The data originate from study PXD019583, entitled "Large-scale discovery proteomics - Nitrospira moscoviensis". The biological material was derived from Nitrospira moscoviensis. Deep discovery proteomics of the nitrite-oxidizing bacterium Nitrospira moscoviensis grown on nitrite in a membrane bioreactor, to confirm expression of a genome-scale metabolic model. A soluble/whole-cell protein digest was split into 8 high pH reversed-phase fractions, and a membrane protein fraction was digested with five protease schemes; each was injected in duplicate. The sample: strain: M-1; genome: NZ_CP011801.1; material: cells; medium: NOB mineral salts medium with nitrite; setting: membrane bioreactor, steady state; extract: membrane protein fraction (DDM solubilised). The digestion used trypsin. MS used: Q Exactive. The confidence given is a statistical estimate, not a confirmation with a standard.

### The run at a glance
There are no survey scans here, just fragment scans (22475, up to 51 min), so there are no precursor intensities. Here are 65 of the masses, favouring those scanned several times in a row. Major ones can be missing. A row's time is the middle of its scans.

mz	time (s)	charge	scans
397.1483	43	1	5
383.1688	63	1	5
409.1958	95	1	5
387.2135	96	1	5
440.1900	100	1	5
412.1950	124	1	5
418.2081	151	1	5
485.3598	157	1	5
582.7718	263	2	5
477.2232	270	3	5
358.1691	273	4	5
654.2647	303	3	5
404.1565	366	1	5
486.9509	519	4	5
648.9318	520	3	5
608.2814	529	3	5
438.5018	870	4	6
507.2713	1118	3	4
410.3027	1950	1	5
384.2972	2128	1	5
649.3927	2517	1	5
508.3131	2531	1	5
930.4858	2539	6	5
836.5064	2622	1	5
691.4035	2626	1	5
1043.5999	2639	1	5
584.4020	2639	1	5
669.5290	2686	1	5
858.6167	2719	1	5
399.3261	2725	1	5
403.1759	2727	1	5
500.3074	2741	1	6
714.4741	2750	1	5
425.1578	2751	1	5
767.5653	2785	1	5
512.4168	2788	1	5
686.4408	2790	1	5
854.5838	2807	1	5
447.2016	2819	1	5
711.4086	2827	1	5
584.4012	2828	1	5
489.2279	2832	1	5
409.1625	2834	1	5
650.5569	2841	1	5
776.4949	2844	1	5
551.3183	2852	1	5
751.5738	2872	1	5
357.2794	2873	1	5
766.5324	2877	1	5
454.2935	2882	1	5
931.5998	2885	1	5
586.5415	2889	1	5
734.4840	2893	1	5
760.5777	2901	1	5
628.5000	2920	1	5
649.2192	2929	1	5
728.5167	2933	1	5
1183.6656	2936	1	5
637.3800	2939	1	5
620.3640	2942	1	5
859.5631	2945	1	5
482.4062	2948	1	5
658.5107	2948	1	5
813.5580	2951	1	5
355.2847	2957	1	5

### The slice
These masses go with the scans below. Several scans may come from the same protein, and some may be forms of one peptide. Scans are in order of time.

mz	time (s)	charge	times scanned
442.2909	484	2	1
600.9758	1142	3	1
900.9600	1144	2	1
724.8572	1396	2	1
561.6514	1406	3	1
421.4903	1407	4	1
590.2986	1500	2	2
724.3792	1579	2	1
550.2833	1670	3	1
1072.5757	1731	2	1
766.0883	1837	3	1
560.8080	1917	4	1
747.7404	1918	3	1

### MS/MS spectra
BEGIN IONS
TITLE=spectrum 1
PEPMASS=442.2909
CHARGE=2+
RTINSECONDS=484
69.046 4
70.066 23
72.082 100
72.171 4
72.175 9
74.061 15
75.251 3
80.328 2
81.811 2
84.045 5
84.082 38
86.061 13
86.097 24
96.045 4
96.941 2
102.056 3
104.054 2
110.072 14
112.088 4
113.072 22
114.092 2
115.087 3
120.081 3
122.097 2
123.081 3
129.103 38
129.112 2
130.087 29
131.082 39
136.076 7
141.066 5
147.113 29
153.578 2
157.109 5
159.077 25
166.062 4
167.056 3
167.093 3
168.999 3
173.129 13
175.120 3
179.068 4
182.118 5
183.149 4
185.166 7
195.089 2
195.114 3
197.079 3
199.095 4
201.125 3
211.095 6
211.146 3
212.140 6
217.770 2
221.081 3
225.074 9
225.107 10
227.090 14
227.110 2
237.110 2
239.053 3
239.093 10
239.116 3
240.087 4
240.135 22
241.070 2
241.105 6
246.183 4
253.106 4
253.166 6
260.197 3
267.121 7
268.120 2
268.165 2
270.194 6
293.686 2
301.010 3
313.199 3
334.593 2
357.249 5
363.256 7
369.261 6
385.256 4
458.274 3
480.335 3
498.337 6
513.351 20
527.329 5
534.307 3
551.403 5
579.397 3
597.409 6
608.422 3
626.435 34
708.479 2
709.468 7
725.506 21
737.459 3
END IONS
Assigned peaks:
y1 +K	147.113
y2 +I	260.197
y3 +P	357.249
y4 +R	513.351
y5 +I	626.435
y6 +V	725.506
y6 2+	363.256
b2 +GT	159.077
b5 +VIR	527.329
b7 +PI	737.459
y1-H2O	129.103
y1-NH3	130.087
y6-NH3	708.479
b2-H2O	141.066
b3-H2O	240.135
a2	131.082
a7	709.468
int(TV-CO)	173.129
int(PI-CO)	183.149
int(TV)	201.125
int(PI)	211.146
int(IR)	270.194
int(VIR)	369.261
Imm-P	70.066
Imm-V	72.082
Imm-T	74.061
Imm-K-NH3	84.082
Imm-L/I	86.097
Imm-R-NH3	112.088
Best candidate: GTVIRPIK
Estimated confidence: almost certain

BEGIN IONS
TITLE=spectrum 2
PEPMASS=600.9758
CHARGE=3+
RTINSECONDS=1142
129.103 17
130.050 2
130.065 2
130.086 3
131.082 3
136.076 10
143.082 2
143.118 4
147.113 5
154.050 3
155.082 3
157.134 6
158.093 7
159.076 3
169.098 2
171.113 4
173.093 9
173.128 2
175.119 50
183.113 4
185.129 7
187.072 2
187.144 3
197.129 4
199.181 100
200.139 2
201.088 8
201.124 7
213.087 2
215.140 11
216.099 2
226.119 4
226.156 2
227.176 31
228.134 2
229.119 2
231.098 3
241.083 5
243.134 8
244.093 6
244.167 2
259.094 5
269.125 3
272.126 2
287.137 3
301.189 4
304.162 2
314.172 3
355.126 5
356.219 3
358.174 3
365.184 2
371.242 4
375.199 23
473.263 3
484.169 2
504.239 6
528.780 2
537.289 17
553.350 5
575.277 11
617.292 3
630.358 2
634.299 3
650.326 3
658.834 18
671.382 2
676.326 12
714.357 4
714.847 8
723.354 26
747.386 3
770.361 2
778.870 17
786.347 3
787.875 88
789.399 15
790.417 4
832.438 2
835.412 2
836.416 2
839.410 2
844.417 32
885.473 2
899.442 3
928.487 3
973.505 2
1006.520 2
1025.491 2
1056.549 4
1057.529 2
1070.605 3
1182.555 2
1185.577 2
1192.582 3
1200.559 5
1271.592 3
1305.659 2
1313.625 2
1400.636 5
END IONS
Assigned peaks:
y1 +R	175.119
y2 +E	304.162
y3 +A	375.199
y4 +E	504.239
y5 +A	575.277
y6 +T	676.326
y8 2+ +RL	473.263
y9 2+ +Q	537.289
y11 2+ +NE	658.834
y12 2+ +E	723.354
y13 2+ +E	787.875
y14 2+ +L	844.417
b2 +LL	227.176
b3 +E	356.219
y1-NH3	158.093
y2-NH3	287.137
y3-NH3	358.174
y8-NH3	928.487
y9-NH3	1056.549
y9-NH3 2+	528.780
y12-NH3 2+	714.847
y13-H2O 2+	778.870
y14-H2O 2+	835.412
a2	199.181
int(TA-H2O)	155.082
int(TA)	173.093
int(LT-CO)	187.144
int(LT-H2O)	197.129
int(AE)	201.088
int(LT)	215.140
int(EN-CO)	216.099
int(EE-CO)	231.098
int(EE-H2O)	241.083
int(LE)	243.134
int(EN)	244.093
int(EE)	259.094
int(AEA)	272.126
int(RLT)	371.242
Best candidate: LLEENEQRLTAEAER
Estimated confidence: almost certain

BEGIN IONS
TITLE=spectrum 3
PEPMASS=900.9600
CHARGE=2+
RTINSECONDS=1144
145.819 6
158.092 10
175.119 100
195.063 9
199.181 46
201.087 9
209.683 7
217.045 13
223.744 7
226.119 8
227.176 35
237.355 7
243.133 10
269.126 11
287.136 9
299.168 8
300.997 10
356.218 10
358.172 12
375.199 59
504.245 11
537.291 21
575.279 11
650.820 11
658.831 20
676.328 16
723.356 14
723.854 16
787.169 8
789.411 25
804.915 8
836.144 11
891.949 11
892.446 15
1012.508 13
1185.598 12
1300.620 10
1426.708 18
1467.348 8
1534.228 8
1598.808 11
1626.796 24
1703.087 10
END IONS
Same neutral mass as scan 2, at another charge and at about the same time. The peaks in common include that scan's y1, y3, y4, y5, y6, y9 2+, y11 2+ and y12 2+.
Assigned peaks:
y1 +R	175.119
y3 +AE	375.199
y4 +E	504.245
y5 +A	575.279
y6 +T	676.328
y7 +L	789.411
y9 2+ +QR	537.291
y11 2+ +NE	658.831
y12 2+ +E	723.356
b2 +LL	227.176
b3 +E	356.218
b8	1012.508
b12	1426.708
b14 +AE	1626.796
y1-NH3	158.092
y2-NH3	287.136
y3-NH3	358.172
y10-NH3	1185.598
a2	199.181
a14	1598.808
prec-H2O 2+	891.949
prec-NH3 2+	892.446
int(AE)	201.087
int(LE)	243.133
y12 2+ isotope	723.854
Best candidate: LLEENEQRLTAEAER
Estimated confidence: almost certain

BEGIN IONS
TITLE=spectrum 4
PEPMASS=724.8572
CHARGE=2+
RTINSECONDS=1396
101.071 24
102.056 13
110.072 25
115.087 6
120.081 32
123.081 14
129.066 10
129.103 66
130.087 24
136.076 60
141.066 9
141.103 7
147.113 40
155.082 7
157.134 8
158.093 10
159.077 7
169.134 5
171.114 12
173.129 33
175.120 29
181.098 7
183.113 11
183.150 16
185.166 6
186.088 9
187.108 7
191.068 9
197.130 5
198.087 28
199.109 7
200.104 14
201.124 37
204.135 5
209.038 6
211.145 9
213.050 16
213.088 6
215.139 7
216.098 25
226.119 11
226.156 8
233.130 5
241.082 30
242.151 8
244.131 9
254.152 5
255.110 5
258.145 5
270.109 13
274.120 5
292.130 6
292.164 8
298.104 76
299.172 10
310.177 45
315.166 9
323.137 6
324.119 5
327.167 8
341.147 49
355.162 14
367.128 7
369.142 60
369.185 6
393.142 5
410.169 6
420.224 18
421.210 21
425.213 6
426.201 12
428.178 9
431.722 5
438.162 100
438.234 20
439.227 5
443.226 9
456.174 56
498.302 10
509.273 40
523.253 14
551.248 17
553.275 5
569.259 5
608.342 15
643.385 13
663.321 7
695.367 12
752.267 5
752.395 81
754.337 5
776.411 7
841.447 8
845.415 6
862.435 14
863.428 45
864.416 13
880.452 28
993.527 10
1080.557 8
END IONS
Assigned peaks:
y1 +K	147.113
y2 +Y	310.177
y3 +Q	438.234
y4 +A	509.273
y5 +V	608.342
y6 +S	695.367
y7 +G	752.395
y8 +Q	880.452
b2 +(pyro)-QE	241.082
b3 +G	298.104
b4 +A	369.142
b5 +S	456.174
b6 +L	569.259
b8 +QG	754.337
y1-H2O	129.103
y1-NH3	130.087
y2-H2O	292.164
y3-H2O	420.224
y3-NH3	421.210
y8-H2O	862.435
y8-NH3	863.428
y8-H2O 2+	431.722
b5-H2O	438.162
b6-H2O	551.248
a2	213.088
a3	270.109
a4	341.147
a5	428.178
int(GA)	129.066
int(AS-H2O)	141.066
int(QG-CO)	158.093
int(AS)	159.077
int(VA)	171.114
int(SL-CO)	173.129
int(SL-H2O)	183.113
int(QG)	186.088
int(SV)	187.108
int(GAS-H2O)	198.087
int(AQ)	200.104
int(SL)	201.124
int(GAS)	216.098
int(GSV-H2O)	226.119
int(LQ)	242.151
int(GSV)	244.131
int(SVA)	258.145
int(QY)	292.130
int(LQG)	299.172
int(GSVA)	315.166
Imm-Q	101.071
Imm-E	102.056
Imm-Y	136.076
Best candidate: (pyro)-QEGASLQGSVAQYK
Estimated confidence: almost certain

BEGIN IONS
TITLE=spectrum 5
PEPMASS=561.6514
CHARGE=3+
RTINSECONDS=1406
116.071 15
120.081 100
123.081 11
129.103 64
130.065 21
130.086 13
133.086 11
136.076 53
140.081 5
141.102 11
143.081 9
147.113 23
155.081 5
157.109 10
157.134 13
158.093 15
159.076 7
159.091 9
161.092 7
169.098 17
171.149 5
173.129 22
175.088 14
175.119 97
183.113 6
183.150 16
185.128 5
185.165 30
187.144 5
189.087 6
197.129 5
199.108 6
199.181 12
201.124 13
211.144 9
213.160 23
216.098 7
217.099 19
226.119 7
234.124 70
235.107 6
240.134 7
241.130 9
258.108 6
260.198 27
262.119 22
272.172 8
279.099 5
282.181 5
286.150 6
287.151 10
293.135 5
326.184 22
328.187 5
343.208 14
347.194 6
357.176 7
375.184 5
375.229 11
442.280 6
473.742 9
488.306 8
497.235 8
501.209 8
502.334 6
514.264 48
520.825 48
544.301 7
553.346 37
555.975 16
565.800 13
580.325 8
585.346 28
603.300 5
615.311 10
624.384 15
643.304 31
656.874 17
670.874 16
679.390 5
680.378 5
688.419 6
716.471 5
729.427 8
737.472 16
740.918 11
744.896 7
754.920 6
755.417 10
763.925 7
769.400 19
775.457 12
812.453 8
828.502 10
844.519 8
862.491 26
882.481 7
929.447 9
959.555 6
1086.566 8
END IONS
Assigned peaks:
y1 +R	175.119
y3 +PA	343.208
y5 +PL	553.346
y6 +A	624.384
y7 +L	737.472
y9 2+ +FR	520.825
y10 2+ +E	585.346
y13 2+ +ELD	763.925
b2 +RE	286.150
b4 +LD	514.264
b5 +E	643.304
b7 2+ +FR	473.742
b9 2+ +LA	565.800
b11 2+ +PL	670.874
b13 2+ +PA	754.920
y1-H2O	157.109
y1-NH3	158.093
y3-NH3	326.184
y13-NH3 2+	755.417
b4-NH3	497.235
b7-NH3	929.447
a5	615.311
prec-NH3 3+	555.975
int(LAP)	282.181
Imm-F	120.081
Best candidate: RELDEFRLAPLPAR
Estimated confidence: almost certain

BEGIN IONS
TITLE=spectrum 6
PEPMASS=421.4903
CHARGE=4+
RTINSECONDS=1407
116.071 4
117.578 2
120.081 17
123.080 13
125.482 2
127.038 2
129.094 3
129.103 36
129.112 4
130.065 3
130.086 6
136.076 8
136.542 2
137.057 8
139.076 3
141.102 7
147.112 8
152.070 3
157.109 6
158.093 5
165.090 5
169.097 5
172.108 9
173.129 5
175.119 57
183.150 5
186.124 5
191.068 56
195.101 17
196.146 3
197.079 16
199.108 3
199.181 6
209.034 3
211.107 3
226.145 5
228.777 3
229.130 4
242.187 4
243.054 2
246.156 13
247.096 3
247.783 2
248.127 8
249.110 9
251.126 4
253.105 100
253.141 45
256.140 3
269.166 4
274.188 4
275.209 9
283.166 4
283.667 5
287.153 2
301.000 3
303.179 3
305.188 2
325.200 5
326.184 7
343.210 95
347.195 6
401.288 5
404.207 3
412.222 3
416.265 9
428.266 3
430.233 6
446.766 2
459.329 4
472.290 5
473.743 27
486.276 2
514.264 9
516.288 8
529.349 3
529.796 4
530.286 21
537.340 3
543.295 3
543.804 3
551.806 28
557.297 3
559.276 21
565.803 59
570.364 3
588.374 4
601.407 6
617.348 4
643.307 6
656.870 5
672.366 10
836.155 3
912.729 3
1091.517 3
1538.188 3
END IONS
The same neutral mass as scan 5, in a different charge state and at about the same time. The peaks in common include that scan's b4, b5, b7 2+, b9 2+, y1 and y3.
Assigned peaks:
y1 +R	175.119
y2 +A	246.156
y3 +P	343.210
y3 2+	172.108
b4	514.264
b5 +E	643.307
b7 2+ +FR	473.743
b8 2+ +L	530.286
b9 2+ +A	565.803
y1-H2O	157.109
y1-NH3	158.093
y2-NH3	229.130
y3-H2O	325.200
y3-NH3	326.184
a1	129.112
Imm-F	120.081
Best candidate: RELDEFRLAPLPAR
Estimated confidence: almost certain

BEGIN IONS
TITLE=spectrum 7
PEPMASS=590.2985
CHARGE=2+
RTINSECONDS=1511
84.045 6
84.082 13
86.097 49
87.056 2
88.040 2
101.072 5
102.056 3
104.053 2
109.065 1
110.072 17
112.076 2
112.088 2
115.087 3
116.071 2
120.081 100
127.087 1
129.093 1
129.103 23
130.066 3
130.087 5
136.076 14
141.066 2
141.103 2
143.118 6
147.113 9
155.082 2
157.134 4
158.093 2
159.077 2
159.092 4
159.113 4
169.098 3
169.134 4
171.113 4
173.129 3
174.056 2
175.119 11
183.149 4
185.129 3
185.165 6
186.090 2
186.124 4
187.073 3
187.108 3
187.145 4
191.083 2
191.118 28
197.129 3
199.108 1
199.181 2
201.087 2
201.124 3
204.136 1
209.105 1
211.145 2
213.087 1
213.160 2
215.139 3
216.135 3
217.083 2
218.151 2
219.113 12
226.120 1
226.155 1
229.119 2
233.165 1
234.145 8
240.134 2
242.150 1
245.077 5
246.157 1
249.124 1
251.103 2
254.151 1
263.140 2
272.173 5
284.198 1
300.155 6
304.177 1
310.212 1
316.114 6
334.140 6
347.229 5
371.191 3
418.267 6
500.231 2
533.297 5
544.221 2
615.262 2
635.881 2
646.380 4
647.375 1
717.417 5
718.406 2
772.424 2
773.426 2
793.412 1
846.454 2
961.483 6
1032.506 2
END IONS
Assigned peaks:
y1 +K	147.113
y2 +S	234.145
y3 +L	347.229
y4 +A	418.267
y5 +D	533.297
y6 +L	646.380
y7 +A	717.417
y8 +E	846.454
y9 +D	961.483
b2 +FA	219.113
b3 +D	334.140
y1-H2O	129.103
y1-NH3	130.087
y2-H2O	216.135
a2	191.118
int(AL-CO)	157.134
int(AD-CO)	159.077
int(LS-CO)	173.129
int(AL)	185.129
int(AD)	187.073
int(EA)	201.087
int(LS)	201.124
int(DE-CO)	217.083
int(LD)	229.119
int(DE)	245.077
int(ALD)	300.155
int(ADE)	316.114
int(ALDA)	371.191
Imm-E-H2O	84.045
Imm-K-NH3	84.082
Imm-L/I	86.097
Imm-D	88.040
Imm-E	102.056
Imm-F	120.081
Best candidate: FADEALDALSK
Estimated confidence: almost certain

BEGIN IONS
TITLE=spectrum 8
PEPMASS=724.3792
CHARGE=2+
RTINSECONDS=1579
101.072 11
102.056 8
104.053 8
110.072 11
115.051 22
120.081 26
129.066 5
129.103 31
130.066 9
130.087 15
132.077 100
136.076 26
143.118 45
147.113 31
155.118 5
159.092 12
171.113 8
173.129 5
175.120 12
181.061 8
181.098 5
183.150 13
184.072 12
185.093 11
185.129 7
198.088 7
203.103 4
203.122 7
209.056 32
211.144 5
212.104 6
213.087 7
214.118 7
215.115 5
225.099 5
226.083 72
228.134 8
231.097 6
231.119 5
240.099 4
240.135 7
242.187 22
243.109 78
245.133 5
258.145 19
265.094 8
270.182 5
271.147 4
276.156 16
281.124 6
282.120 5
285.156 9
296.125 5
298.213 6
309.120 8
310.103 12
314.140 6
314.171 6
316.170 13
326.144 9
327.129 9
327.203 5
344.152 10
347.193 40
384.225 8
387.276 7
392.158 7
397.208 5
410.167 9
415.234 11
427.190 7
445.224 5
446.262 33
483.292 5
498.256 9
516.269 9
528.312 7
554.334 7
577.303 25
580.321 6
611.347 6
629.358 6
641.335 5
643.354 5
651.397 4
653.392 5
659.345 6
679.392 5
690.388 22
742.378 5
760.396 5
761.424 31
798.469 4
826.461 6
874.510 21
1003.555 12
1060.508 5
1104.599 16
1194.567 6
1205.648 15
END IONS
Assigned peaks:
y1 +K	147.113
y2 +E	276.156
y3 +A	347.193
y4 +V	446.262
y5 +M	577.303
y6 +L	690.388
y7 +A	761.424
y8 +L	874.510
y9 +E	1003.555
y10 +T	1104.599
y11 +T	1205.648
b2 +NQ	243.109
y1-H2O	129.103
y1-NH3	130.087
y2-H2O	258.145
b2-H2O	225.099
b2-NH3	226.083
b3-H2O	326.144
b3-NH3	327.129
b4-H2O	427.190
a2	215.115
int(LAL)	298.213
int(ELA)	314.171
int(ALM)	316.170
Imm-Q	101.072
Imm-E	102.056
Imm-M	104.053
Best candidate: NQTTELALMVAEK
Estimated confidence: almost certain

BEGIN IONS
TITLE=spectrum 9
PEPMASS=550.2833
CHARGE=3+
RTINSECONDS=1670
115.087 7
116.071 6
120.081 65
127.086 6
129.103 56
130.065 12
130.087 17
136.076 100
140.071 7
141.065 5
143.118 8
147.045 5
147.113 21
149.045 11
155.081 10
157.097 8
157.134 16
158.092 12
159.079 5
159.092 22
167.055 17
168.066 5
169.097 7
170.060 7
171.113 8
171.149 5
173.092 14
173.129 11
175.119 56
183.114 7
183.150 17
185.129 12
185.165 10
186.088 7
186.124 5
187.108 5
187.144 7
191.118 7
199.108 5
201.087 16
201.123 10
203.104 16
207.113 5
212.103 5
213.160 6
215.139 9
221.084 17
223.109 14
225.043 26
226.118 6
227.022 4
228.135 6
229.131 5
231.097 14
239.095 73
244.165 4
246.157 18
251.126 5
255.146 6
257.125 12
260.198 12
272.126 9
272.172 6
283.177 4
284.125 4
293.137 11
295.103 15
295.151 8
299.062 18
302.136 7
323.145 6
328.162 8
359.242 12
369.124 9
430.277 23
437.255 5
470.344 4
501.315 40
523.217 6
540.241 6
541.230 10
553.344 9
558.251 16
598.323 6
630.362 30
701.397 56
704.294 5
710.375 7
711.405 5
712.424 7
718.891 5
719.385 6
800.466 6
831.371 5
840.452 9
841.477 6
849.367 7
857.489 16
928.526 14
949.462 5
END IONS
Assigned peaks:
y1 +R	175.119
y2 +A	246.157
y3 +L	359.242
y4 +A	430.277
y5 +A	501.315
y6 +E	630.362
y7 +A	701.397
y8 +V	800.466
y9 +G	857.489
y10 +A	928.526
b2 +TE	231.097
b3 +A	302.136
b6 +ANA	558.251
b9 +YAG	849.367
y1-NH3	158.092
y2-NH3	229.131
y9-NH3	840.452
b3-H2O	284.125
b6-H2O	540.241
b6-NH3	541.230
b7-NH3	704.294
b9-H2O	831.371
a2	203.104
int(AGV)	228.135
int(AAN)	257.125
int(EAA)	272.126
int(AANA)	328.162
Imm-Y	136.076
Best candidate: TEAANAYAGVAEAALAR
Estimated confidence: almost certain

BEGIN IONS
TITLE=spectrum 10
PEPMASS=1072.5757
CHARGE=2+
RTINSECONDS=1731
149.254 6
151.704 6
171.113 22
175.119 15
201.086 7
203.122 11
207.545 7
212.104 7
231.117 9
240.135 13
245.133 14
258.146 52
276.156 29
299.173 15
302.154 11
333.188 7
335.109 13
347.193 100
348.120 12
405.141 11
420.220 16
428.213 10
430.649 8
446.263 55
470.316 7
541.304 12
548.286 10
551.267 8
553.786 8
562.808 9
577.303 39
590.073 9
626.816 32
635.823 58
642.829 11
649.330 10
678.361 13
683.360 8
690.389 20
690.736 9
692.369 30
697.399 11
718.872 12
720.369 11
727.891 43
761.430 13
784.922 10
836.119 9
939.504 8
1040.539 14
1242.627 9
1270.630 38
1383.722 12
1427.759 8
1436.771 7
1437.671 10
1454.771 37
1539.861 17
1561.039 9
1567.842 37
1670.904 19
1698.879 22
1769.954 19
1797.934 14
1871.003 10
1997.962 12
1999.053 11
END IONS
Relative to scan 8, the neutral mass is about 696.39 Da heavier. The peaks in common include that scan's y2, y3, y4, y5, y6 and y7. Moved by the same mass: that scan's b2 to 939.504 (b8 here).
Assigned peaks:
y2 +EK	276.156
y3 +A	347.193
y4 +V	446.263
y5 +M	577.303
y6 +L	690.389
y7 +A	761.430
b2 +AV	171.113
b3 +Q	299.173
b4 +E	428.213
b5 +I	541.304
b6 +R	697.399
b8 +NQ	939.504
b9 +T	1040.539
b11 +TE	1270.630
b11 2+	635.823
b12 +L	1383.722
b12 2+	692.369
b13 +A	1454.771
b13 2+	727.891
b14 +L	1567.842
b15 +M	1698.879
b16 +V	1797.934
y2-H2O	258.146
b11-H2O 2+	626.816
b12-H2O 2+	683.360
b13-H2O	1436.771
b13-H2O 2+	718.872
a14	1539.861
a16	1769.954
int(AE)	201.086
int(MV-CO)	203.122
int(MV)	231.117
int(LM)	245.133
int(MVA)	302.154
Best candidate: AVQEIRNQTTELALMVAEK
Estimated confidence: almost certain

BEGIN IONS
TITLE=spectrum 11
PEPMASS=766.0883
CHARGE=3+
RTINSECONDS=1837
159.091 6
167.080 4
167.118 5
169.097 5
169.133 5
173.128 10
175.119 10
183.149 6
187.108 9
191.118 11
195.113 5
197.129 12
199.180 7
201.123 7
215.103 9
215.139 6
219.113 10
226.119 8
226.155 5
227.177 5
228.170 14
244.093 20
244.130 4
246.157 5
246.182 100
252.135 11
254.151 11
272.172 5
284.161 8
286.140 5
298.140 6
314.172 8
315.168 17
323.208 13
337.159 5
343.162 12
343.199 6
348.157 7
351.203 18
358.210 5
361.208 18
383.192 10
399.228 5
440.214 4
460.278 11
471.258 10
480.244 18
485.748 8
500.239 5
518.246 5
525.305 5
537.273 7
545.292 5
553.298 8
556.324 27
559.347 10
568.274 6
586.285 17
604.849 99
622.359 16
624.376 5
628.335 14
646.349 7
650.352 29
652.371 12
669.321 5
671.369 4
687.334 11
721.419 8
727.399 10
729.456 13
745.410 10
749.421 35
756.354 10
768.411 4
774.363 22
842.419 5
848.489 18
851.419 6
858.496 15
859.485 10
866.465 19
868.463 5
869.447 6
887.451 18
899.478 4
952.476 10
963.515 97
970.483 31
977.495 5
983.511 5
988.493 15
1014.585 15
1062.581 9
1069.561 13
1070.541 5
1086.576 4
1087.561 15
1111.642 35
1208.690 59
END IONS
Assigned peaks: -
Best candidate: no peptide assigned

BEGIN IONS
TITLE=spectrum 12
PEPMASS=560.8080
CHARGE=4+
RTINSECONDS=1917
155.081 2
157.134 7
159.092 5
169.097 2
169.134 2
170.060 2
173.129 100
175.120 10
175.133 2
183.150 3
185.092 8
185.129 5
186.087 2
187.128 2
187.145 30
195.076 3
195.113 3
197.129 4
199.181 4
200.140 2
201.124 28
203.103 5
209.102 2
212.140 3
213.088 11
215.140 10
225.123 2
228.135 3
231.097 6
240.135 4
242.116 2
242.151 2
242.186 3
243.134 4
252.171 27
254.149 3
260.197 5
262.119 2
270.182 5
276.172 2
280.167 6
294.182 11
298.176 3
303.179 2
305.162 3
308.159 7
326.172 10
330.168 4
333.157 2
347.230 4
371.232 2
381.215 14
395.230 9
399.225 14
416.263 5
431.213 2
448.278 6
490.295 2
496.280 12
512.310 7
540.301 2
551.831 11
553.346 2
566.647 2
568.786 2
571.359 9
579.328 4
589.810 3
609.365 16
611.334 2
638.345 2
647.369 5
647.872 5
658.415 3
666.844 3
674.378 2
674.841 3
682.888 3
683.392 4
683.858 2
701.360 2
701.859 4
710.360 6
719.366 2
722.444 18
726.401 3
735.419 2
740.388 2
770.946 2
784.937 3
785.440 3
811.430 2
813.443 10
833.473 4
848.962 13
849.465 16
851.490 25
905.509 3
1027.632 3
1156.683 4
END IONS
Assigned peaks:
y2 +IK	260.197
y3 +S	347.230
y4 +T	448.278
y6 +PL	658.415
y9 +VRN	1027.632
y10 +E	1156.683
y11 2+ +H	647.369
y12 2+ +A	682.888
y14 2+ +GF	784.937
y15 2+ +G	813.443
y16 2+ +A	848.962
y17 2+ +I	905.509
b2 +SL	201.124
b3 +E	330.168
b4 +T	431.213
y2-H2O	242.186
y12-NH3 2+	674.378
a2	173.129
int(AGG)	186.087
int(IAG)	242.151
int(GGF)	262.119
int(AGGF)	333.157
int(PLTS)	399.225
int(PLTSI)	512.310
y11 2+ isotope	647.872
y12 2+ isotope	683.392
y14 2+ isotope	785.440
y16 2+ isotope	849.465
Best candidate: SLETIAGGFAHEVRNPLTSIK
Estimated confidence: almost certain

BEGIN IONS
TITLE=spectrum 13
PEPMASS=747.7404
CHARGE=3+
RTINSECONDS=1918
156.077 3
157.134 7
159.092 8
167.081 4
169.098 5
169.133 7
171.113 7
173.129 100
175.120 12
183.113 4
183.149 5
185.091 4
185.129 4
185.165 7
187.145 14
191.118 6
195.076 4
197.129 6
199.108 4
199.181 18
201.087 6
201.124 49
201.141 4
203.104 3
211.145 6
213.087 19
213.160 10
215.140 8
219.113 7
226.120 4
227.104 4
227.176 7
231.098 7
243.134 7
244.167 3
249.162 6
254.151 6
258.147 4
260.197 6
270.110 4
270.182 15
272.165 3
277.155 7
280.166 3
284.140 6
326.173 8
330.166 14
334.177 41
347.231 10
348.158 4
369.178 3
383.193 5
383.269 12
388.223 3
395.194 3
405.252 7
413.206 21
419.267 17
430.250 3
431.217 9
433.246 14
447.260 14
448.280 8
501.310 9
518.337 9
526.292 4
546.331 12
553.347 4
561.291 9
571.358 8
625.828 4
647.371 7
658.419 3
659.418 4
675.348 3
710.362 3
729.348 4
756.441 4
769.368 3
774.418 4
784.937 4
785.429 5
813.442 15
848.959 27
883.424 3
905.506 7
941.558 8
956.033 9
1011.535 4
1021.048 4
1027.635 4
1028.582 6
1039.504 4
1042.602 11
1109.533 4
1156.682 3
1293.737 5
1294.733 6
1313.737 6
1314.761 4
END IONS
Assigned peaks:
y2 +IK	260.197
y3 +S	347.231
y4 +T	448.280
y6 +PL	658.419
y9 +VRN	1027.635
y10 +E	1156.682
y11 +H	1293.737
y11 2+	647.371
y14 2+ +GFA	784.937
y15 2+ +G	813.442
y16 2+ +A	848.959
y17 2+ +I	905.506
y18 2+ +T	956.033
b2 +SL	201.124
b3 +E	330.166
b4 +T	431.217
b2-H2O	183.113
b4-H2O	413.206
b5-H2O	526.292
a2	173.129
y6 isotope	659.418
y11 isotope	1294.733
Best candidate: SLETIAGGFAHEVRNPLTSIK at M+1
Estimated confidence: almost certain

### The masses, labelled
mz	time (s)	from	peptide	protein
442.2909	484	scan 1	GTVIRPIK	Putative Small-conductance mechanosensitive channel MscS (A0A0K2GEC1)
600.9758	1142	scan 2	LLEENEQRLTAEAER	atpF
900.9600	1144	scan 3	LLEENEQRLTAEAER	atpF
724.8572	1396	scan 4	(pyro)-QEGASLQGSVAQYK	Uncharacterized protein (A0A0K2GBX7)
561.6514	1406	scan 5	RELDEFRLAPLPAR	Uncharacterized protein (A0A0K2GBX7)
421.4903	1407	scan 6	RELDEFRLAPLPAR	Uncharacterized protein (A0A0K2GBX7)
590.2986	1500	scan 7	FADEALDALSK	atpF
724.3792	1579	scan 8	NQTTELALMVAEK	atpF
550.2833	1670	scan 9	TEAANAYAGVAEAALAR	Putative Small-conductance mechanosensitive channel MscS (A0A0K2GEC1)
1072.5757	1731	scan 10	AVQEIRNQTTELALMVAEK	atpF
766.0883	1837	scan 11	unlabelled	-
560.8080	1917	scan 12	SLETIAGGFAHEVRNPLTSIK	histidine kinase (A0A0K2GAB1)
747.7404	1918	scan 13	SLETIAGGFAHEVRNPLTSIK at M+1	histidine kinase (A0A0K2GAB1)

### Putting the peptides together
- Scans 1 and 9: 2 peptides of Putative Small-conductance mechanosensitive channel MscS (NITMOv2_2519, A0A0K2GEC1). These scans cover residues 116-132 and 179-186 of its 554 residues.
- Scans 2, 3, 7, 8 and 10: 4 peptides of ATP synthase subunit b (atpF, A0A0K2GI75). These scans cover residues 92-106, 122-140 and 154-164 of its 168 residues.
- Scans 4, 5 and 6: 2 peptides of Uncharacterized protein (NITMOv2_2039, A0A0K2GBX7). These scans cover residues 117-144 of its 229 residues.